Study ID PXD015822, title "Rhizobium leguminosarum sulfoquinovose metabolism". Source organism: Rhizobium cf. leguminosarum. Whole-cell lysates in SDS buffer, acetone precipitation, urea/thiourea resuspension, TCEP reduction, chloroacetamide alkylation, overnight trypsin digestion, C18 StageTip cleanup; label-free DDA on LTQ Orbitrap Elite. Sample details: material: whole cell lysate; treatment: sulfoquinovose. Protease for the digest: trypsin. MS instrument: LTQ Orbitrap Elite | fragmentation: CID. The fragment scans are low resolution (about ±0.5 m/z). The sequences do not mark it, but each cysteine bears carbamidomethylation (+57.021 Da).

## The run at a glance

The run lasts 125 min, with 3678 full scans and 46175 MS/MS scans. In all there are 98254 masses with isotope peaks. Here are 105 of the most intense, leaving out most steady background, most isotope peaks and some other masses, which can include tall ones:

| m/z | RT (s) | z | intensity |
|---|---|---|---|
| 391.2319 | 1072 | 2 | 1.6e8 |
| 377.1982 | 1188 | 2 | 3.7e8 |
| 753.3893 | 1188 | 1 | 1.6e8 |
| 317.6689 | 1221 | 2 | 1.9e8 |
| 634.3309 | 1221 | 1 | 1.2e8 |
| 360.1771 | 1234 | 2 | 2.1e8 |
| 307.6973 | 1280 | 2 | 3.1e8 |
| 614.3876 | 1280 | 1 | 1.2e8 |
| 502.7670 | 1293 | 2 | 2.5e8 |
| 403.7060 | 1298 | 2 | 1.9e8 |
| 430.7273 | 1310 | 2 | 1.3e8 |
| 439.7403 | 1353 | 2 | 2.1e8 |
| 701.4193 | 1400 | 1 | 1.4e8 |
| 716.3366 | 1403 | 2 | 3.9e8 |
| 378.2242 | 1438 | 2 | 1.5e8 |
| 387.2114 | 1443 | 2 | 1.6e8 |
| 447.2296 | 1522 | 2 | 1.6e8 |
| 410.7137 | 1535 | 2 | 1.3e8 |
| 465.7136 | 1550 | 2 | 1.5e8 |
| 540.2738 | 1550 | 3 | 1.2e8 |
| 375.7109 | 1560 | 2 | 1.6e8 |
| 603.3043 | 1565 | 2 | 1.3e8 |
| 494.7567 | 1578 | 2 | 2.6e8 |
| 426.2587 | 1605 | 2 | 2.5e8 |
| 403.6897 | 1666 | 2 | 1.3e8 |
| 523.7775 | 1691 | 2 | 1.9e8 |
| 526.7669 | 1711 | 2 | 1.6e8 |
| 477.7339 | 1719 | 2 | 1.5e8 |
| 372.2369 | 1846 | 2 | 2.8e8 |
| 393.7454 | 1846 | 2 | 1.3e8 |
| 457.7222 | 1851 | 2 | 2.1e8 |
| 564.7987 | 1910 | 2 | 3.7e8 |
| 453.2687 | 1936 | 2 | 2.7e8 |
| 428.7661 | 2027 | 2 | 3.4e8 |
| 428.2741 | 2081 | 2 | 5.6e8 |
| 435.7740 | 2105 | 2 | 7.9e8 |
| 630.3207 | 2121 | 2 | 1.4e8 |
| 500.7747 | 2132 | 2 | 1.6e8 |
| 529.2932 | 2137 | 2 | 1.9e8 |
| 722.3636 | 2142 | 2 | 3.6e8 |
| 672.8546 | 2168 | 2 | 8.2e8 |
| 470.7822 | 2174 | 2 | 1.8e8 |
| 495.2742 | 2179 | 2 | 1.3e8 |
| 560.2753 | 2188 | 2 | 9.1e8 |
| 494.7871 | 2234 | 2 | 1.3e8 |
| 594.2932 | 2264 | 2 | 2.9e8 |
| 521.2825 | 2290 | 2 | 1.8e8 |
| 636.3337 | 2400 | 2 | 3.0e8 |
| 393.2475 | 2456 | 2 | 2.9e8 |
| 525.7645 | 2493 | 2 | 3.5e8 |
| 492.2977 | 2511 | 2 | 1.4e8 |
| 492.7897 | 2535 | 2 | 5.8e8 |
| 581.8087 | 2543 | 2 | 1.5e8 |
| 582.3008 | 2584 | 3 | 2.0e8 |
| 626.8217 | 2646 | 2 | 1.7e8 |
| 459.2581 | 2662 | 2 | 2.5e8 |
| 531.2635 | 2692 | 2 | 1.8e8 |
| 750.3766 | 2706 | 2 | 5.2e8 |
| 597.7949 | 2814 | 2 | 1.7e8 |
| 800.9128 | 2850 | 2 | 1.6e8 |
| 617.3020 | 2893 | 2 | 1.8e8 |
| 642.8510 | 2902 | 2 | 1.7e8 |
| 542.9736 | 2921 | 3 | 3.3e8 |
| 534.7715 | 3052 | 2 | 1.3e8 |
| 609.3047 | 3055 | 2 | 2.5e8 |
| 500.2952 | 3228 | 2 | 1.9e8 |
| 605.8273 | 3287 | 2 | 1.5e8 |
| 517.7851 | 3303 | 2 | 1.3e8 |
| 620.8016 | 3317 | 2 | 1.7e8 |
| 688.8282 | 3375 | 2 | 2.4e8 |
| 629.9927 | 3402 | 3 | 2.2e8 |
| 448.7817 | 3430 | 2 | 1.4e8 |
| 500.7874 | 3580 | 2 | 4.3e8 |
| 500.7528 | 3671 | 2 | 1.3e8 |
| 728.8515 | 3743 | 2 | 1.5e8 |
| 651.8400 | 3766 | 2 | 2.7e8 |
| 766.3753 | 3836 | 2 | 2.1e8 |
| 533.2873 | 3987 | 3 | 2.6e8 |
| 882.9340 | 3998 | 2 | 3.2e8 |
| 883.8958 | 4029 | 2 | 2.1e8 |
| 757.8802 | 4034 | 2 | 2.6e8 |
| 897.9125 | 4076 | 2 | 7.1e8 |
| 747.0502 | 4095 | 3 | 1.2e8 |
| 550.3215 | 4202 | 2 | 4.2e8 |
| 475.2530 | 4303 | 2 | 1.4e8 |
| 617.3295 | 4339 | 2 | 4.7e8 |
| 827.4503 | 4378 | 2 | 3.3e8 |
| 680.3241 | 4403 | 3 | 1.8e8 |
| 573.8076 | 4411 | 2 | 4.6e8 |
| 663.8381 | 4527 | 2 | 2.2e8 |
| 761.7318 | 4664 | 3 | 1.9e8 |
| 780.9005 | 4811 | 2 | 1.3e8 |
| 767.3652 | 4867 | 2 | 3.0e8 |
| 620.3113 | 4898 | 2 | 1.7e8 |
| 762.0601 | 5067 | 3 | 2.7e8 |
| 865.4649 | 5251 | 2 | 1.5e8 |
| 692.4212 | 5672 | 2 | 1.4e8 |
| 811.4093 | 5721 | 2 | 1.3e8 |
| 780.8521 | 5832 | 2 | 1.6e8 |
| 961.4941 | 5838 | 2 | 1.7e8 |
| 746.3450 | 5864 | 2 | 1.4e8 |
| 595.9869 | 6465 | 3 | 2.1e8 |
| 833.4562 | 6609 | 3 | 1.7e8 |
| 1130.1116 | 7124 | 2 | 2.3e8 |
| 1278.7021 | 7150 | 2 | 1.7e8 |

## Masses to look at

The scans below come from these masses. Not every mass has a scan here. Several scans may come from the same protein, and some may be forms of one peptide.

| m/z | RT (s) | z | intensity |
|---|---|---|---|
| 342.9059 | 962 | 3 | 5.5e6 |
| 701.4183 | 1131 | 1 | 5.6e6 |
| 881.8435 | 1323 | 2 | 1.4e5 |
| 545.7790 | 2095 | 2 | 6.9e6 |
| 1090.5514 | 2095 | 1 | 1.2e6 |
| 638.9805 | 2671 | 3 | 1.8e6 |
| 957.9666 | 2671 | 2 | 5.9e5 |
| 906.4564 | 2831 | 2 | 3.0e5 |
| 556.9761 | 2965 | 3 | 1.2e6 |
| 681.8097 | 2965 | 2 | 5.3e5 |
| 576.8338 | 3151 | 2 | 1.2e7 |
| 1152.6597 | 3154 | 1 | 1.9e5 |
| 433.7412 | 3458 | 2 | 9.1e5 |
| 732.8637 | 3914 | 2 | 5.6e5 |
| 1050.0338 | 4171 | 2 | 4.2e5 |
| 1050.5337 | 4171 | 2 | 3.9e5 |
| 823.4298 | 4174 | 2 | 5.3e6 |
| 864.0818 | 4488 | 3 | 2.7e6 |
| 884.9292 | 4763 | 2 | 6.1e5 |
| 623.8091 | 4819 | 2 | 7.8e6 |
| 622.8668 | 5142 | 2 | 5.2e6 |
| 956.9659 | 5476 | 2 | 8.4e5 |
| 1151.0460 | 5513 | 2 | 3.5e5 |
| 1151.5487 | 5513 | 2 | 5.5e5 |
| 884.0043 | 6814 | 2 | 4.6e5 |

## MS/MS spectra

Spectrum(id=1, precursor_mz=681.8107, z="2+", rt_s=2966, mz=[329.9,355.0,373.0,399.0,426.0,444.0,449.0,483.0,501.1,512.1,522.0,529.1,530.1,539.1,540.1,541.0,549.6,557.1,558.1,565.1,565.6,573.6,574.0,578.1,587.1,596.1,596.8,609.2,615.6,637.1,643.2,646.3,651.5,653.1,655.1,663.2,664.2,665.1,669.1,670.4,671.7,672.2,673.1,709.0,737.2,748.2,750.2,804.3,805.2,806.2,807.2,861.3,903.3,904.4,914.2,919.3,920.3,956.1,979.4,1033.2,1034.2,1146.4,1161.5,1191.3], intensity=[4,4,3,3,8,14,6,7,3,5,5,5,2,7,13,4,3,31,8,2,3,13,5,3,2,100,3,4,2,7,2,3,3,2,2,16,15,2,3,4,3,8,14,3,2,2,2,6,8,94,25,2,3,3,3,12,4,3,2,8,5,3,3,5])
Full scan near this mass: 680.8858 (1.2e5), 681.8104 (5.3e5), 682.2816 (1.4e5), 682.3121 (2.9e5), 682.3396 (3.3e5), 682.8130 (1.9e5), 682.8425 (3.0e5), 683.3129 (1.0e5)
Interpreted peaks: 449.0 = y4, 578.1 = y5, 355.0 = y6^2+, 806.2 = y7, 919.3 = y8, 1033.2 = y9, 1146.4 = y10, 573.6 = y10^2+, 329.9 = b3, 444.0 = b4, 557.1 = b5, 914.2 = b8, 426.0 = b4-H2O, 539.1 = b5-H2O, 540.1 = b5-NH3, 637.1 = b6-NH3, 529.1 = a5, 541.0 = b5-NH3 iso1, 558.1 = b5 iso1, 807.2 = y7 iso1, 920.3 = y8 iso1, 1034.2 = y9 iso1
Top hit: SELNLPMEGGCR
Est. probability: 99%
Also possible: none in contention

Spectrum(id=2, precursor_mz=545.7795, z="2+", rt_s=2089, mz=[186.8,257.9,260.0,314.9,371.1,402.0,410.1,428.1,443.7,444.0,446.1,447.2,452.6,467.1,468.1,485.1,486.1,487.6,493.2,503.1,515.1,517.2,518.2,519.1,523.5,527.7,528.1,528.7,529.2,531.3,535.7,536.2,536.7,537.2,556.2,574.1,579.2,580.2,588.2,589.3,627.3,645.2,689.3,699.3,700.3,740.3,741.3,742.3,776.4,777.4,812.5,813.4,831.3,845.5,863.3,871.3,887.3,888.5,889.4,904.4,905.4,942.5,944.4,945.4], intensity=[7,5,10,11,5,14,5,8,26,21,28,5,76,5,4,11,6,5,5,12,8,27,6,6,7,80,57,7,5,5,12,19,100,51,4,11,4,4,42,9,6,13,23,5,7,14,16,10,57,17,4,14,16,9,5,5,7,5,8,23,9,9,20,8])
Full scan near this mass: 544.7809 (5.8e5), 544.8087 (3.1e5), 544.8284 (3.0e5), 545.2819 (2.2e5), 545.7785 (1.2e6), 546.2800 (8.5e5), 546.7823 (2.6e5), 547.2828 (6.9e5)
Interpreted peaks: 260.0 = y2, 446.1 = y3, 517.2 = y4, 588.2 = y5, 689.3 = y6, 776.4 = y7, 904.4 = y8, 452.6 = y8^2+, 314.9 = b3, 402.0 = b4, 503.1 = b5, 574.1 = b6, 645.2 = b7, 831.3 = b8, 944.4 = b9, 887.3 = y8-NH3, 485.1 = b5-H2O, 556.2 = b6-H2O, 627.3 = b7-H2O, 536.7 = parent-H2O^2+, 447.2 = y3 iso1, 518.2 = y4 iso1, 589.3 = y5 iso1, 777.4 = y7 iso1, 888.5 = y8-NH3 iso1, 905.4 = y8 iso1, 945.4 = b9 iso1
Top hit: GEQSTAAWLK
Est. probability: 99%
Also possible: none in contention

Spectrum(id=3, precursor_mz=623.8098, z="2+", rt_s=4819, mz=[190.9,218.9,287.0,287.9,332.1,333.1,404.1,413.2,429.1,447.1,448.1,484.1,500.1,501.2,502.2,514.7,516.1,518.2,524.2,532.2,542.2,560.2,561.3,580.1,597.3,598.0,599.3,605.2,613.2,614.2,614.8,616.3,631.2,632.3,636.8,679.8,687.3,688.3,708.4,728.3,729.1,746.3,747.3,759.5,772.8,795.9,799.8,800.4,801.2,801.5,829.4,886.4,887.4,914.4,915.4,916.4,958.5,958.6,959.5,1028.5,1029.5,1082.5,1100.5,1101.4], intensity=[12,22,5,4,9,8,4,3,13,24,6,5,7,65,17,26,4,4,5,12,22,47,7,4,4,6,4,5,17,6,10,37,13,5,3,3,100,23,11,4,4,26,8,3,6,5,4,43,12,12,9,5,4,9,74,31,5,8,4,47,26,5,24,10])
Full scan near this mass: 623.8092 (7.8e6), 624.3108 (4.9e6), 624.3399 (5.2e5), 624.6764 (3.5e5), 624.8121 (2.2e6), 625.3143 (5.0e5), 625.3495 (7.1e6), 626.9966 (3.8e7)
Interpreted peaks: 333.1 = y2, 404.1 = y3, 501.2 = y4, 616.3 = y5, 687.3 = y6, 800.4 = y7, 915.4 = y8, 1028.5 = y9, 514.7 = y9^2+, 580.1 = y10^2+, 218.9 = b2, 332.1 = b3, 447.1 = b4, 560.2 = b5, 631.2 = b6, 746.3 = b7, 914.4 = b9, 1100.5 = b10, 484.1 = y4-NH3, 429.1 = b4-H2O, 542.2 = b5-H2O, 613.2 = b6-H2O, 728.3 = b7-H2O, 1082.5 = b10-H2O, 190.9 = a2, 532.2 = a5, 886.4 = a9, 614.8 = parent-H2O^2+, 448.1 = b4 iso1, 502.2 = y4 iso1, 561.3 = b5 iso1, 614.2 = b6-H2O iso1, 632.3 = b6 iso1, 688.3 = y6 iso1, 747.3 = b7 iso1, 801.2 = y7 iso1, 916.4 = y8 iso1, 1029.5 = y9 iso1, 1101.4 = b10 iso1
Top hit: SMLDLADPAWK
Est. probability: 99%
Also possible: none in contention

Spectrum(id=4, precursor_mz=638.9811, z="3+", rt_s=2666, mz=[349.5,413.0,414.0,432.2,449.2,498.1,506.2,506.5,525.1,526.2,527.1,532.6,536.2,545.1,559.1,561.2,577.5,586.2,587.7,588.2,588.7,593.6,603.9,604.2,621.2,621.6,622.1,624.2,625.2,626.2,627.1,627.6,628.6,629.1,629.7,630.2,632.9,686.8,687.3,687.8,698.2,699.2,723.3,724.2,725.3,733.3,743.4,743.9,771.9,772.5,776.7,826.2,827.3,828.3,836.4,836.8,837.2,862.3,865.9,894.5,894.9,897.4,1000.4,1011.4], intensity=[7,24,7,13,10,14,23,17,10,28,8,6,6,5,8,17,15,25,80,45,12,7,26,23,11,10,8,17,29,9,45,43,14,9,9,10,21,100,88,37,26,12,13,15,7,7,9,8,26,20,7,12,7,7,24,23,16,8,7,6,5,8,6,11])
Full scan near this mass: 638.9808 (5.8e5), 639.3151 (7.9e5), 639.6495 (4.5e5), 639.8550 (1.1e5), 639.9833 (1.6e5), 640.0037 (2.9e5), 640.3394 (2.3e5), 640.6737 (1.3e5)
Interpreted peaks: 432.2 = y4, 561.2 = y5, 698.2 = y6, 826.2 = y7, 897.4 = y8, 449.2 = y8^2+, 1011.4 = y9, 506.2 = y9^2+, 587.7 = y10^2+, 686.8 = y12^2+, 743.4 = y13^2+, 771.9 = y14^2+, 836.4 = y15^2+, 526.2 = b5-NH3, 625.2 = b6-NH3, 733.3 = b13-H2O^2+, 527.1 = b5-NH3 iso1, 626.2 = b6-NH3 iso1, 699.2 = y6 iso1, 827.3 = y7 iso1
Top hit: QDEGLVVYNAQHESLGR
Est. probability: 99%
Also possible: none in contention

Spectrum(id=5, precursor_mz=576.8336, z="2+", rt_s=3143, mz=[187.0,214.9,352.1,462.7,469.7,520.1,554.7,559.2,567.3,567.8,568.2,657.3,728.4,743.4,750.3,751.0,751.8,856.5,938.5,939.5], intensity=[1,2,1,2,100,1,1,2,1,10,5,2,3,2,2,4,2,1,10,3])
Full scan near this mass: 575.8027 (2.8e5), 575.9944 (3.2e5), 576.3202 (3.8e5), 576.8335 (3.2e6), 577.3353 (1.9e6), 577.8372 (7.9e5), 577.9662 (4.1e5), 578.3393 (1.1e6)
Interpreted peaks: 657.3 = y6, 728.4 = y7, 938.5 = y9, 469.7 = y9^2+, 214.9 = b2, 567.8 = parent-H2O^2+, 939.5 = y9 iso1
Top hit: LTPLADLNAPK
Est. probability: 90%
Also possible: none in contention

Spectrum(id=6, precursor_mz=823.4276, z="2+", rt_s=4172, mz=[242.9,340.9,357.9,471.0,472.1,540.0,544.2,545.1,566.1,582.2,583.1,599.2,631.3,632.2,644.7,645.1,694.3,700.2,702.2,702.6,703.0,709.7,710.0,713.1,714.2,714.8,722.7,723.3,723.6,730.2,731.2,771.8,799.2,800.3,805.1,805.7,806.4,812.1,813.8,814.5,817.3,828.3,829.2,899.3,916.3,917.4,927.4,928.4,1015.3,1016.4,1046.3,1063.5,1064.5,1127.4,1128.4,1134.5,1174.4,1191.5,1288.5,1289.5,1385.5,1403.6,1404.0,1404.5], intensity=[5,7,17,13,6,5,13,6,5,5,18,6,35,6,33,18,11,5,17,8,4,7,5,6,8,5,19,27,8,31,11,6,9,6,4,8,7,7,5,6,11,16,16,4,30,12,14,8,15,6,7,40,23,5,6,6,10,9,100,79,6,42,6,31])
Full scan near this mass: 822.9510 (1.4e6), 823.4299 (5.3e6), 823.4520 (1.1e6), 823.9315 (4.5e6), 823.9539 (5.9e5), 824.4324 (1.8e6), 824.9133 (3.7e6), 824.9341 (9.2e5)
Interpreted peaks: 544.2 = y6, 631.3 = y7, 817.3 = y9, 916.3 = y10, 1063.5 = y11, 1134.5 = y12, 1191.5 = y13, 1288.5 = y14, 644.7 = y14^2+, 1403.6 = y15, 242.9 = b2, 357.9 = b3, 583.1 = b6, 829.2 = b8, 1015.3 = b10, 799.2 = y9-H2O, 1046.3 = y11-NH3, 1174.4 = y13-NH3, 1385.5 = y15-H2O, 340.9 = b3-NH3, 566.1 = b6-NH3, 713.1 = b7-NH3, 812.1 = b8-NH3, 702.2 = a7 or y15^2+, 730.2 = b7 or y8, 545.1 = y6 iso1, 632.2 = y7 iso1, 917.4 = y10 iso1, 1016.4 = b10 iso1, 1064.5 = y11 iso1, 1289.5 = y14 iso1
Top hit: NQDPGAFVSVSGGGILK
Est. probability: 99%
Also possible: none in contention

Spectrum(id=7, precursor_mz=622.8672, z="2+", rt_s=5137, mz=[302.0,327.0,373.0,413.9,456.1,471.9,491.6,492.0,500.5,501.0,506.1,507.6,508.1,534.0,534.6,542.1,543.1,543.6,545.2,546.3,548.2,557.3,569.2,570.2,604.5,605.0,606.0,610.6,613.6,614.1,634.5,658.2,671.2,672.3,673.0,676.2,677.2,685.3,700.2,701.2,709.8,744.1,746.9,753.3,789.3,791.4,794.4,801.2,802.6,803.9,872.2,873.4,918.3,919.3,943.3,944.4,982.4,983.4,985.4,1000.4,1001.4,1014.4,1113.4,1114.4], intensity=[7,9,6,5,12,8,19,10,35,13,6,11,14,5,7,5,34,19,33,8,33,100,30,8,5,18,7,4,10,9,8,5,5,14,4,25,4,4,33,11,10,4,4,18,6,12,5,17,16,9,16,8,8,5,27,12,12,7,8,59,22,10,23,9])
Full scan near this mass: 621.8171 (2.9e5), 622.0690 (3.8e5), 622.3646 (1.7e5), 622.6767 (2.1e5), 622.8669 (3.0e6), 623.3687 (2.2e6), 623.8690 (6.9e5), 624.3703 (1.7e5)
Interpreted peaks: 302.0 = y3, 373.0 = y4, 545.2 = y6, 676.2 = y7, 789.3 = y8, 918.3 = y9, 327.0 = b3, 456.1 = b4, 569.2 = b5, 700.2 = b6, 801.2 = b7, 872.2 = b8, 943.3 = b9, 1000.4 = b10, 500.5 = b10^2+, 1113.4 = b11, 557.3 = b11^2+, 658.2 = y7-H2O, 982.4 = b10-H2O, 672.3 = a6, 613.6 = parent-H2O^2+, 546.3 = y6 iso1, 570.2 = b5 iso1, 677.2 = y7 iso1, 701.2 = b6 iso1, 873.4 = b8 iso1, 919.3 = y9 iso1, 944.4 = b9 iso1, 1001.4 = b10 iso1, 1114.4 = b11 iso1
Top hit: KVVELMTAAGLI
Est. probability: 99%
Also possible: none in contention

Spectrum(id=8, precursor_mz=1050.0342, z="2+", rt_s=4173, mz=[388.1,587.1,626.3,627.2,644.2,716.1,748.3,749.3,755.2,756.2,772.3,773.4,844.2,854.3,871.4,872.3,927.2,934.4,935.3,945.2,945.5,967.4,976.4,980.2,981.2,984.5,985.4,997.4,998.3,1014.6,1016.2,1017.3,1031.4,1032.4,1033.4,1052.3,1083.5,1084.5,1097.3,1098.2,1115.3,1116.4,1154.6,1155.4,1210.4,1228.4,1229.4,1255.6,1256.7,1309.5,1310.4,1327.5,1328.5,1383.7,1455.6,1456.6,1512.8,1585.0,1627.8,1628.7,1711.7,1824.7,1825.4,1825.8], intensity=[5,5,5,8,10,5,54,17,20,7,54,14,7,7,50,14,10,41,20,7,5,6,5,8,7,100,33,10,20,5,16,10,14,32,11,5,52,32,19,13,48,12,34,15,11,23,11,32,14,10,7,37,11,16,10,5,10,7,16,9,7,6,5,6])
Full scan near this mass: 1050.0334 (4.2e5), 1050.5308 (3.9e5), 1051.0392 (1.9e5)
Interpreted peaks: 388.1 = y3, 644.2 = y5, 772.3 = y6, 871.4 = y7, 984.5 = y8, 1083.5 = y9, 1154.6 = y10, 1255.6 = y11, 1383.7 = y12, 1512.8 = y13, 1627.8 = y14, 1014.6 = y18^2+, 587.1 = b6, 716.1 = b7, 844.2 = b8, 945.2 = b9, 1016.2 = b10, 1115.3 = b11, 1228.4 = b12, 1327.5 = b13, 1455.6 = b14, 1711.7 = b16, 1824.7 = b17, 626.3 = y5-H2O, 627.2 = y5-NH3, 755.2 = y6-NH3, 854.3 = y7-NH3, 967.4 = y8-NH3, 927.2 = b9-H2O, 998.3 = b10-H2O, 1097.3 = b11-H2O, 1210.4 = b12-H2O, 1309.5 = b13-H2O, 756.2 = y6-NH3 iso1, 773.4 = y6 iso1, 872.3 = y7 iso1, 985.4 = y8 iso1, 1017.3 = b10 iso1, 1084.5 = y9 iso1, 1098.2 = b11-H2O iso1, 1116.4 = b11 iso1, 1155.4 = y10 iso1, 1229.4 = b12 iso1, 1256.7 = y11 iso1, 1310.4 = b13-H2O iso1, 1328.5 = b13 iso1, 1456.6 = b14 iso1, 1628.7 = y14 iso1
Top hit: AGDEVDEQTAVLVQQQLQK
Est. probability: 99%
Also possible: none in contention

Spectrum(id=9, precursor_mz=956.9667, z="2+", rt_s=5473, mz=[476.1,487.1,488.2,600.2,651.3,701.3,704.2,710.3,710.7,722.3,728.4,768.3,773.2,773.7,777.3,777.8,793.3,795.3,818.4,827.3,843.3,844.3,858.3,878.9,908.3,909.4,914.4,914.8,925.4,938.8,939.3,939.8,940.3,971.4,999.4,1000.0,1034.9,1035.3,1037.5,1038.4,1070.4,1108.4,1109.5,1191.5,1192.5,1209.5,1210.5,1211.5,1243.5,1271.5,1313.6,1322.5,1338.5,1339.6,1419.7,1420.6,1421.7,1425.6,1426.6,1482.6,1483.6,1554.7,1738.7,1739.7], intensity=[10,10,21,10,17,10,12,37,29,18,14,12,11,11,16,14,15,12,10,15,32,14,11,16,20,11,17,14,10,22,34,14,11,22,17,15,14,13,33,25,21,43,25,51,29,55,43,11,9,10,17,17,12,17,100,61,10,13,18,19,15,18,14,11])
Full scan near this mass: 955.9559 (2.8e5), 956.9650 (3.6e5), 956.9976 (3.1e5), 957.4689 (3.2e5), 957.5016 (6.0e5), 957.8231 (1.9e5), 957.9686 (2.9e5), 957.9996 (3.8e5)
Interpreted peaks: 488.2 = y4, 651.3 = y5, 722.3 = y6, 793.3 = y7, 908.3 = y8, 1037.5 = y9, 1108.4 = y10, 1209.5 = y11, 1322.5 = y12, 1419.7 = y13, 710.3 = y13^2+, 704.2 = b7, 1191.5 = b12, 1425.6 = b14, 1738.7 = b17, 476.1 = b5-H2O, 858.3 = b9-H2O, 777.3 = a8, 909.4 = y8 iso1, 1038.4 = y9 iso1, 1109.5 = y10 iso1, 1210.5 = y11 iso1, 1420.6 = y13 iso1, 1739.7 = b17 iso1
Top hit: FSDGSPLTAEDAAYSLLR
Est. probability: 99%
Also possible: none in contention

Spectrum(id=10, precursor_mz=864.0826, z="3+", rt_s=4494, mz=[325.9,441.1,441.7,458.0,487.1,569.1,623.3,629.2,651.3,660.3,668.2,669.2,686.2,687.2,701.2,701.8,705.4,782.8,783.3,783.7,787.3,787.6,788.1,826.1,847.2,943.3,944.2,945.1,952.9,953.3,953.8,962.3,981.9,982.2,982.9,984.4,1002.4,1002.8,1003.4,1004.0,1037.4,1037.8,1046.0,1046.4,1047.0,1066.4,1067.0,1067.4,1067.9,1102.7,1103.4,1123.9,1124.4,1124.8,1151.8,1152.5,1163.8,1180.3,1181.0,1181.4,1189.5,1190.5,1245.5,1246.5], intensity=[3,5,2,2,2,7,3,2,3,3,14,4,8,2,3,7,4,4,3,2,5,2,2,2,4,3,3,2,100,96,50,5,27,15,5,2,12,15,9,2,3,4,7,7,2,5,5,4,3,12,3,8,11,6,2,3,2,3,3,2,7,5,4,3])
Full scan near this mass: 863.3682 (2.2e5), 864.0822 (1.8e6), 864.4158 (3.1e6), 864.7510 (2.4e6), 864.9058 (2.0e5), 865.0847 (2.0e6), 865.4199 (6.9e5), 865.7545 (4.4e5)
Interpreted peaks: 962.3 = y9, 1245.5 = y12, 623.3 = y12^2+, 701.2 = y13^2+, 782.8 = y14^2+, 952.9 = y17^2+, 1002.8 = y18^2+, 1066.4 = y19^2+, 1124.4 = y20^2+, 686.2 = b6, 783.3 = b7, 1189.5 = b10, 441.1 = b4-H2O, 668.2 = b6-H2O, 687.2 = b6 iso1, 1190.5 = b10 iso1, 1246.5 = y12 iso1
Top hit: ETLDQVPDQYRPADGMWTGIAAR
Est. probability: 99%
Also possible: none in contention

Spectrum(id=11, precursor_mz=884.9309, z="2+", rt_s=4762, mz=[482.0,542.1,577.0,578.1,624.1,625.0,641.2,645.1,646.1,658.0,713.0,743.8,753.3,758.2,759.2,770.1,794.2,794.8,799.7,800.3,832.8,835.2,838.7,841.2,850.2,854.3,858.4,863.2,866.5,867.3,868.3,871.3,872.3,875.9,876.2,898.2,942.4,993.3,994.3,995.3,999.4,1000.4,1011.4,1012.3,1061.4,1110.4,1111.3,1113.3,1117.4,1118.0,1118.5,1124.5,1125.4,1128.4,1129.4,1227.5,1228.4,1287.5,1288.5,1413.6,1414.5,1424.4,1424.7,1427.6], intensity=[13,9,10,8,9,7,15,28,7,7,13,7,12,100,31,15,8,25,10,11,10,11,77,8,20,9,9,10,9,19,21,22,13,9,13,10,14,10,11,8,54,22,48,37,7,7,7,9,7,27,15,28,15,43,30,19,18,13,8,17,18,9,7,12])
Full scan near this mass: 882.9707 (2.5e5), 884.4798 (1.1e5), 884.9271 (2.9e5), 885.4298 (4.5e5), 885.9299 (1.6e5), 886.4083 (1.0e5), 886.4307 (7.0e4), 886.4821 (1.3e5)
Interpreted peaks: 482.0 = y3, 645.1 = y4, 758.2 = y5, 871.3 = y6, 942.4 = y7, 999.4 = y8, 1128.4 = y9, 1227.5 = y10, 1413.6 = y12, 542.1 = b6, 641.2 = b7, 770.1 = b8, 898.2 = b10, 1011.4 = b11, 1124.5 = b12, 1287.5 = b13, 1424.7 = b14, 1110.4 = y9-H2O, 624.1 = b7-NH3, 753.3 = b8-NH3, 993.3 = b11-H2O, 994.3 = b11-NH3, 875.9 = parent-H2O^2+, 646.1 = y4 iso1, 759.2 = y5 iso1, 872.3 = y6 iso1, 995.3 = b11-NH3 iso1, 1000.4 = y8 iso1, 1012.3 = b11 iso1, 1125.4 = b12 iso1, 1129.4 = y9 iso1, 1228.4 = y10 iso1, 1288.5 = b13 iso1, 1414.5 = y12 iso1
Top hit: AVNAGEVEGAIIYHYY
Est. probability: 99%
Also possible: none in contention

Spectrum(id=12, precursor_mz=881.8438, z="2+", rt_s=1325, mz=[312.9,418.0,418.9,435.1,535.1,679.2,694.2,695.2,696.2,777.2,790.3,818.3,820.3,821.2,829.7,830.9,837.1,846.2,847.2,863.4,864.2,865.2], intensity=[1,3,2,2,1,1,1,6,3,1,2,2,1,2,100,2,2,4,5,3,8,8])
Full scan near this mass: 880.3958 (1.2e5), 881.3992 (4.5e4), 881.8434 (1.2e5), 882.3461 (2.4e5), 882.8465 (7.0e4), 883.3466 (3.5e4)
Interpreted peaks: none made
Top hit: none found

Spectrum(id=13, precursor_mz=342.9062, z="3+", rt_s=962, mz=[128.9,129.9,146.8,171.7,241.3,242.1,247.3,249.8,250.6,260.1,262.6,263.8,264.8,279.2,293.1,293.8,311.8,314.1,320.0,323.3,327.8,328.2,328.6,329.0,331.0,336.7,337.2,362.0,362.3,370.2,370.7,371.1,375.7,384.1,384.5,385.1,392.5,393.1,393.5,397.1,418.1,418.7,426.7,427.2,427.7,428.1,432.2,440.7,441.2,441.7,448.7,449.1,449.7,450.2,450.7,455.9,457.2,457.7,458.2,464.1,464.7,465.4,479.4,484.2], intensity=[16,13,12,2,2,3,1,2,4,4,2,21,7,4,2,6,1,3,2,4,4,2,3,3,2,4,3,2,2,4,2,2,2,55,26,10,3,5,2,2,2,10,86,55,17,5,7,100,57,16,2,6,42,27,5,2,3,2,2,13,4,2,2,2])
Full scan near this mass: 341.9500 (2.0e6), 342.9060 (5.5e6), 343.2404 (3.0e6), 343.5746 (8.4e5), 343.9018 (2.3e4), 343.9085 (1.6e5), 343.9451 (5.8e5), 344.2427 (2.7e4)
Interpreted peaks: 370.2 = b3, 384.1 = b6^2+, 440.7 = b7^2+
Top hit: (ac)-TILKRLLK
Est. probability: 80%
Also possible: none in contention

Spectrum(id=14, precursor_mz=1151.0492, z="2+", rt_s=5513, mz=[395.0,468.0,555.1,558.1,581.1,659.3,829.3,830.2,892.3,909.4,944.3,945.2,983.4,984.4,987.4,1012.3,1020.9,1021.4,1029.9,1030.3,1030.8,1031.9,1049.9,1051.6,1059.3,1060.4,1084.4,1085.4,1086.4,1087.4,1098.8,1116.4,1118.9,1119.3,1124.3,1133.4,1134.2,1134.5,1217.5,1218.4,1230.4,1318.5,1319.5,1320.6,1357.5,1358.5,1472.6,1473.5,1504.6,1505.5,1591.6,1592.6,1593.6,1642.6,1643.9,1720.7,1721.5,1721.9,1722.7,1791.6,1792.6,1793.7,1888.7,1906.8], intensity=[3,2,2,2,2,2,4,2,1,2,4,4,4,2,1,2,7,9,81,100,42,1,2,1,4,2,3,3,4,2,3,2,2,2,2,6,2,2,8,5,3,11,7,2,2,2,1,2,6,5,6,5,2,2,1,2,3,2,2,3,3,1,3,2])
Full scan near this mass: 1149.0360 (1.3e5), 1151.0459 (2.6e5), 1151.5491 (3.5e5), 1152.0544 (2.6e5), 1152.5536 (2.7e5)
Interpreted peaks: 395.0 = y3, 659.3 = y5, 829.3 = y7, 944.3 = y8, 1059.3 = y9, 1217.5 = y11, 1318.5 = y12, 1504.6 = y13, 1591.6 = y14, 1791.6 = y16, 1030.3 = y19^2+, 581.1 = b6, 983.4 = b9, 1084.4 = b10, 1357.5 = b13, 1472.6 = b14, 1642.6 = b16, 1906.8 = b18, 1020.9 = y19-H2O^2+, 1888.7 = b18-H2O, 830.2 = y7 iso1, 984.4 = b9 iso1, 1060.4 = y9 iso1, 1218.4 = y11 iso1, 1319.5 = y12 iso1, 1358.5 = b13 iso1, 1505.5 = y13 iso1, 1592.6 = y14 iso1, 1792.6 = y16 iso1
Top hit: LEPGLAESWTASDDGLTYTFK
Est. probability: 99%
Also possible: none in contention

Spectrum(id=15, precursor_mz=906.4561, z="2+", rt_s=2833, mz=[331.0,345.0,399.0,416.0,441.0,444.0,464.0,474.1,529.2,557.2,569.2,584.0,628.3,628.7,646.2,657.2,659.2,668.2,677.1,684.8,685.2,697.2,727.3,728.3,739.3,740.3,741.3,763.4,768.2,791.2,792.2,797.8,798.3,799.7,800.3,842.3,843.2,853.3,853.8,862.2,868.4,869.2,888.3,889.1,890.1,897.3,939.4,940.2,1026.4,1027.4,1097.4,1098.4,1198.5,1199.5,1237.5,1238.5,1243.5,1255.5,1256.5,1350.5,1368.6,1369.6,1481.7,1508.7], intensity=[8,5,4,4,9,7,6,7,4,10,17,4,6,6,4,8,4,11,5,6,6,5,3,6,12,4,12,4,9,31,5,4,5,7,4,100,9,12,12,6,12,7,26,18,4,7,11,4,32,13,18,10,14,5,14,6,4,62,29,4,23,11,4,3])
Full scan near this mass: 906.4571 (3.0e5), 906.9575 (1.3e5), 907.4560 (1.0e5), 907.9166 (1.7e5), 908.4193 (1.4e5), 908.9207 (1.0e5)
Interpreted peaks: 441.0 = y3, 569.2 = y4, 668.2 = y5, 739.3 = y6, 868.4 = y7, 939.4 = y8, 1026.4 = y9, 1097.4 = y10, 1198.5 = y11, 1255.5 = y12, 628.3 = y12^2+, 1368.6 = y13, 684.8 = y13^2+, 1481.7 = y14, 741.3 = y14^2+, 797.8 = y15^2+, 331.0 = b3, 444.0 = b4, 557.2 = b5, 1243.5 = b13, 1508.7 = b15, 1237.5 = y12-H2O, 1350.5 = y13-H2O, 697.2 = b7-H2O, 529.2 = a5, 897.3 = parent-H2O^2+, 740.3 = y6 iso1, 869.2 = y7 iso1, 1027.4 = y9 iso1, 1098.4 = y10 iso1, 1199.5 = y11 iso1, 1256.5 = y12 iso1, 1369.6 = y13 iso1
Top hit: GCLLIGTASAEAVQHER
Est. probability: 99%
Also possible: none in contention

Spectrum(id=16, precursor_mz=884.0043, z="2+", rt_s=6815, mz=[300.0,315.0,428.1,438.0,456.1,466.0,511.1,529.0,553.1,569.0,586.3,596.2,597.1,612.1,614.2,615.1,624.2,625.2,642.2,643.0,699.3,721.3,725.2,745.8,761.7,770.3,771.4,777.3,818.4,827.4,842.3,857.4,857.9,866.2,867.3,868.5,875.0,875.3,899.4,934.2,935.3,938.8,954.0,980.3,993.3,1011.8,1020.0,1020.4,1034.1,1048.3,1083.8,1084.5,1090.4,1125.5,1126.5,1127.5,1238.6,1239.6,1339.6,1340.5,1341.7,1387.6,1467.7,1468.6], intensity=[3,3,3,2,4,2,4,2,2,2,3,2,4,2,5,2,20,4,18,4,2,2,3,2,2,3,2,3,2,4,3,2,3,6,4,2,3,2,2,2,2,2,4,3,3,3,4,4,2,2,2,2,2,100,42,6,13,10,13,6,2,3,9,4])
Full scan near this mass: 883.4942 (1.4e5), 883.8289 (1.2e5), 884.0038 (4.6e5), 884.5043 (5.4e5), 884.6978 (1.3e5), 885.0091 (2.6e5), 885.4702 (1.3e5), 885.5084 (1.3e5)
Interpreted peaks: 586.3 = y6, 699.3 = y7, 770.3 = y8, 899.4 = y9, 1125.5 = y11, 1238.6 = y12, 1339.6 = y13, 1467.7 = y15, 827.4 = y16^2+, 300.0 = b2, 428.1 = b4, 529.0 = b5, 642.2 = b6, 511.1 = b5-H2O, 624.2 = b6-H2O, 721.3 = b7-H2O, 614.2 = a6, 875.0 = parent-H2O^2+, 643.0 = b6 iso1, 1126.5 = y11 iso1, 1239.6 = y12 iso1, 1340.5 = y13 iso1, 1468.6 = y15 iso1
Top hit: LWGATLPEEALAALALK
Est. probability: 99%
Also possible: none in contention

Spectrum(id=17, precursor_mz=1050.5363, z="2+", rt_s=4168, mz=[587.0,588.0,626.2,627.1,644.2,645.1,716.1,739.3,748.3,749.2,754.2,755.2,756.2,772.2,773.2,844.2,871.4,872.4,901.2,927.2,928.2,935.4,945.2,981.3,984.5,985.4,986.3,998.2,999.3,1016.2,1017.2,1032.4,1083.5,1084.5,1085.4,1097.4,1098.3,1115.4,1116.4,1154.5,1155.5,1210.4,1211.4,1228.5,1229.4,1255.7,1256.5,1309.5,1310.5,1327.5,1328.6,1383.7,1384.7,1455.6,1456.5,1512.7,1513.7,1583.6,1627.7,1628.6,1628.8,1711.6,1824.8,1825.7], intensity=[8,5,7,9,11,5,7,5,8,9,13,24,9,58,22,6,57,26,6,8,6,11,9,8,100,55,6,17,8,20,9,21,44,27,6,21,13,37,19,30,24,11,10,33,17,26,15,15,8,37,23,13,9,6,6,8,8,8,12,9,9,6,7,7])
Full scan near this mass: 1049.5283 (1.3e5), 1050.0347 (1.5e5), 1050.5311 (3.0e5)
Interpreted peaks: 644.2 = y5, 772.2 = y6, 871.4 = y7, 984.5 = y8, 1083.5 = y9, 1154.5 = y10, 1255.7 = y11, 1383.7 = y12, 1512.7 = y13, 1627.7 = y14, 587.0 = b6, 716.1 = b7, 844.2 = b8, 945.2 = b9, 1016.2 = b10, 1115.4 = b11, 1228.5 = b12, 1327.5 = b13, 1455.6 = b14, 1583.6 = b15, 1711.6 = b16, 1824.8 = b17, 626.2 = y5-H2O, 754.2 = y6-H2O, 755.2 = y6-NH3, 927.2 = b9-H2O, 1097.4 = b11-H2O, 1210.4 = b12-H2O, 1309.5 = b13-H2O, 645.1 = y5 iso1, 756.2 = y6-NH3 iso1, 773.2 = y6 iso1, 872.4 = y7 iso1, 985.4 = y8 iso1, 1017.2 = b10 iso1, 1084.5 = y9 iso1, 1116.4 = b11 iso1, 1155.5 = y10 iso1, 1229.4 = b12 iso1, 1256.5 = y11 iso1, 1328.6 = b13 iso1, 1384.7 = y12 iso1, 1456.5 = b14 iso1, 1513.7 = y13 iso1, 1628.6 = y14 iso1, 1825.7 = b17 iso1
Top hit: AGDEVDEQTAVLVQQQLQK isolated at M+1
Est. probability: 99%
Also possible: none in contention

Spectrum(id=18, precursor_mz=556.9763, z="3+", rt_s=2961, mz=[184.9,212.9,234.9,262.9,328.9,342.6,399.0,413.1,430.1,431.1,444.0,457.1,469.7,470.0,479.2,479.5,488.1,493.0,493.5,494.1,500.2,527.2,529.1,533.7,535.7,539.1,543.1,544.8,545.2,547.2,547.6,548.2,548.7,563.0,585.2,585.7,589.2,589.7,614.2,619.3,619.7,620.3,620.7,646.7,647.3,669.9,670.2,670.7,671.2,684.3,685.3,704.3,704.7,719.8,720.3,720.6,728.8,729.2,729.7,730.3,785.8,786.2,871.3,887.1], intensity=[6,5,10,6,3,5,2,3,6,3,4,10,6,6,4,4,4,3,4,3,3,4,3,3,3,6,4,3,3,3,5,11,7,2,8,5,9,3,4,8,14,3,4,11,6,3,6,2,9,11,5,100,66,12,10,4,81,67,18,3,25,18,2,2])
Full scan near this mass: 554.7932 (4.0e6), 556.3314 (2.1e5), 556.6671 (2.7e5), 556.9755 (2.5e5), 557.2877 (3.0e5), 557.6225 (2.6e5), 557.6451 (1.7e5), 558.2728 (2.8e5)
Interpreted peaks: 671.2 = y13^2+, 728.8 = y14^2+, 785.8 = y15^2+, 548.2 = b11^2+, 589.2 = b12-H2O^2+, 720.3 = y14-H2O^2+ or y14-NH3^2+
Top hit: VIDTAVATDAHTLTIK
Est. probability: 99%
Also possible: none in contention

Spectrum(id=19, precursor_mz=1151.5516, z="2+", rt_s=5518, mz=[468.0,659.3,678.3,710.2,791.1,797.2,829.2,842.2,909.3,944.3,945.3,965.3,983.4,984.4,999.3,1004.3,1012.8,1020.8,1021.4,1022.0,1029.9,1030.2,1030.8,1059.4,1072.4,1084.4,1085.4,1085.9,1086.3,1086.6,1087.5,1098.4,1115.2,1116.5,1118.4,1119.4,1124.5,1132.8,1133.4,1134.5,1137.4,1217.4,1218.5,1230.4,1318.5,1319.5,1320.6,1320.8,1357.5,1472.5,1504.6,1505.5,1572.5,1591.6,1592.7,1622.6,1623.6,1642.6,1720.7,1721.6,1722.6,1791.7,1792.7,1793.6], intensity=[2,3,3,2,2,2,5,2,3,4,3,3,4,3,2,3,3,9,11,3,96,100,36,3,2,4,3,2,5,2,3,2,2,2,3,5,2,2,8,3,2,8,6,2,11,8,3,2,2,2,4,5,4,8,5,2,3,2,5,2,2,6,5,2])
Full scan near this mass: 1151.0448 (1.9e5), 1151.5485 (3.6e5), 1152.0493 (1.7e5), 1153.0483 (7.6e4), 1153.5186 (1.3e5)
Interpreted peaks: 659.3 = y5, 829.2 = y7, 944.3 = y8, 1059.4 = y9, 1217.4 = y11, 1318.5 = y12, 1504.6 = y13, 1591.6 = y14, 1720.7 = y15, 1791.7 = y16, 1030.2 = y19^2+, 710.2 = b7, 797.2 = b8, 983.4 = b9, 1084.4 = b10, 1357.5 = b13, 1472.5 = b14, 1642.6 = b16, 1020.8 = y19-H2O^2+, 965.3 = b9-H2O, 1137.4 = b11-H2O, 945.3 = y8 iso1, 984.4 = b9 iso1, 1085.4 = b10 iso1, 1218.5 = y11 iso1, 1319.5 = y12 iso1, 1505.5 = y13 iso1, 1592.7 = y14 iso1, 1721.6 = y15 iso1, 1792.7 = y16 iso1
Top hit: LEPGLAESWTASDDGLTYTFK isolated at M+1
Est. probability: 99%
Also possible: none in contention

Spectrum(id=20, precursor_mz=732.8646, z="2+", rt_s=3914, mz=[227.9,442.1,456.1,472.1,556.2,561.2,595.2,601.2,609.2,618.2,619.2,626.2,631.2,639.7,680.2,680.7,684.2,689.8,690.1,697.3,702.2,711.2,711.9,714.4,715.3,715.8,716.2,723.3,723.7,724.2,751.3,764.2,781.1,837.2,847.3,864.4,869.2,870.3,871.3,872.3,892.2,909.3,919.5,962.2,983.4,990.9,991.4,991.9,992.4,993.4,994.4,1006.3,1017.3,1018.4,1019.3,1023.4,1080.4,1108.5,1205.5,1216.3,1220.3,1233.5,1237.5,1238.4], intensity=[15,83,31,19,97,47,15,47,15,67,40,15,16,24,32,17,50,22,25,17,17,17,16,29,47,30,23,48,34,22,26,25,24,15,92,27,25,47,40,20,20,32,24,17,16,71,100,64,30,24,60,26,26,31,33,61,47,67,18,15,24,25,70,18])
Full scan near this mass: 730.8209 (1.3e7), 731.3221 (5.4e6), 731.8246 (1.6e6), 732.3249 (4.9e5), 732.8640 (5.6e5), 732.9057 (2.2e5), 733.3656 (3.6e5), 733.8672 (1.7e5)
Interpreted peaks: 442.1 = y4, 556.2 = y5, 684.2 = y6, 847.3 = y7, 994.4 = y8, 1108.5 = y9, 1237.5 = y10, 227.9 = b2, 618.2 = b5, 781.1 = b6, 909.3 = b7, 1023.4 = b8, 1233.5 = b10, 601.2 = b5-NH3, 764.2 = b6-NH3, 892.2 = b7-NH3, 1006.3 = b8-NH3, 723.7 = parent-H2O^2+, 1238.4 = y10 iso1
Top hit: NIENFYQNPLGR
Est. probability: 99%
Also possible: none in contention

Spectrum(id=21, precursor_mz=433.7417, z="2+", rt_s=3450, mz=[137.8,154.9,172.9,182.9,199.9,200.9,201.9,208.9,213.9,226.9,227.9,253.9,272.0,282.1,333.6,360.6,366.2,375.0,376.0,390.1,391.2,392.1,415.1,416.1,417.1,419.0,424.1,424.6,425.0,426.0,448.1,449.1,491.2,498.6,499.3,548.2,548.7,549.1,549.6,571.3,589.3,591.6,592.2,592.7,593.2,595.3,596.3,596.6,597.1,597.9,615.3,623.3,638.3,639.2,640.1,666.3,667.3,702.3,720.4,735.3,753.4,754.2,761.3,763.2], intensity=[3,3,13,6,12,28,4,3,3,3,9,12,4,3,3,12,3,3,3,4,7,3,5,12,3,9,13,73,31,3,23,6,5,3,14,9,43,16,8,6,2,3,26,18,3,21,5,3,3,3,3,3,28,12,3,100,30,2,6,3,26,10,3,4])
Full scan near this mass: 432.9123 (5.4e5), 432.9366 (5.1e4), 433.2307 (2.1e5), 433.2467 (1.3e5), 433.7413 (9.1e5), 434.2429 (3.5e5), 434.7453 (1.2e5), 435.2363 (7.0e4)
Interpreted peaks: 448.1 = y4, 595.3 = y5, 666.3 = y6, 753.4 = y7, 200.9 = b2, 272.0 = b3, 419.0 = b4, 720.4 = b7, 735.3 = y7-H2O, 182.9 = b2-H2O, 253.9 = b3-H2O, 702.3 = b7-H2O, 172.9 = a2, 424.6 = parent-H2O^2+, 449.1 = y4 iso1, 596.3 = y5 iso1, 667.3 = y6 iso1, 754.2 = y7 iso1
Top hit: LSAFPFGK
Est. probability: 80%
Also possible: none in contention

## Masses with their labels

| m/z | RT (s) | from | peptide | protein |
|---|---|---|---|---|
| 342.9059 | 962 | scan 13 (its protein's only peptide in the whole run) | (ac)-TILKRLLK (uncertain) | Uncharacterized protein (A0A7K3VJY6), if the peptide is right (rests on one peptide) |
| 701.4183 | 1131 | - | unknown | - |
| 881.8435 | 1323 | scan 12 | unknown | - |
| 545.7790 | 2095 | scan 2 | GEQSTAAWLK | a variant or close relative of Iron ABC transporter substrate-binding protein (A0A1B1CD27) |
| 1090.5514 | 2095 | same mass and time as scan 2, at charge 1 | GEQSTAAWLK | a variant or close relative of Iron ABC transporter substrate-binding protein (A0A1B1CD27) |
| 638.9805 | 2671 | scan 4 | QDEGLVVYNAQHESLGR | Iron ABC transporter substrate-binding protein (A0A1B1CD27) |
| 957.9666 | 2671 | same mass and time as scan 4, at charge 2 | QDEGLVVYNAQHESLGR | Iron ABC transporter substrate-binding protein (A0A1B1CD27) |
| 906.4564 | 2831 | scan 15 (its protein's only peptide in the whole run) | GCLLIGTASAEAVQHER | TetR/AcrR family transcriptional regulator (A0ABD7PPL7) (rests on one peptide) |
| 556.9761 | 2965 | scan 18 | VIDTAVATDAHTLTIK | ABC transporter substrate-binding protein (A0A444IDB9) |
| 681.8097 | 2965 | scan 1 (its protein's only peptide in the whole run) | SELNLPMEGGCR | GFA family protein (A0A4Q8Y4L3) (rests on one peptide) |
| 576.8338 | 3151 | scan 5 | LTPLADLNAPK | Iron ABC transporter substrate-binding protein (A0A1B1CD27) |
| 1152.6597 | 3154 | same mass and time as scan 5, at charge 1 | LTPLADLNAPK | Iron ABC transporter substrate-binding protein (A0A1B1CD27) |
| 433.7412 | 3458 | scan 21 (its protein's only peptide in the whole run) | LSAFPFGK (uncertain) | Inner membrane protein YccF (A0A2Z4YEK3), if the peptide is right (rests on one peptide) |
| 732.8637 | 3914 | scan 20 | NIENFYQNPLGR | ABC transporter substrate-binding protein (A0A444IDB9) |
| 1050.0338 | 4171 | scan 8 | AGDEVDEQTAVLVQQQLQK | ABC transporter substrate-binding protein (A0A444IDB9) |
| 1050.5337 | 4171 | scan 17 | AGDEVDEQTAVLVQQQLQK isolated at M+1 | ABC transporter substrate-binding protein (A0A444IDB9) |
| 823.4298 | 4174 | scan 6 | NQDPGAFVSVSGGGILK | Iron ABC transporter substrate-binding protein (A0A1B1CD27) |
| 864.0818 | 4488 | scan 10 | ETLDQVPDQYRPADGMWTGIAAR | Iron ABC transporter substrate-binding protein (A0A1B1CD27) |
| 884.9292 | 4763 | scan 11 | AVNAGEVEGAIIYHYY | Iron ABC transporter substrate-binding protein (A0A1B1CD27) |
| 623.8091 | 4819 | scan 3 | SMLDLADPAWK | Iron ABC transporter substrate-binding protein (A0A1B1CD27) |
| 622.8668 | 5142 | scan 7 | KVVELMTAAGLI | Iron ABC transporter substrate-binding protein (A0A1B1CD27) |
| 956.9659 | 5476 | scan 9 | FSDGSPLTAEDAAYSLLR | ABC transporter substrate-binding protein (A0A444IDB9) |
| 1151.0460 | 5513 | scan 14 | LEPGLAESWTASDDGLTYTFK | ABC transporter substrate-binding protein (A0A444IDB9) |
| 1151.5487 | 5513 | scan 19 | LEPGLAESWTASDDGLTYTFK isolated at M+1 | ABC transporter substrate-binding protein (A0A444IDB9) |
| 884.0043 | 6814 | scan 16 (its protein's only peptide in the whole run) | LWGATLPEEALAALALK | ispE (rests on one peptide) |

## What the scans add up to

- Scans 2, 3, 4, 5, 6, 7, 10 and 11: 8 peptides of Iron ABC transporter substrate-binding protein (BA011_18935, A0A1B1CD27, Rhizobium leguminosarum) or of its close relatives.
- Scans 8, 9, 14, 17, 18, 19 and 20: 5 peptides of ABC transporter substrate-binding protein (EHI47_00880, A0A444IDB9, Rhizobium leguminosarum). These scans cover residues 72-92, 98-115, 130-145, 355-373 and 484-495 of its 504 residues.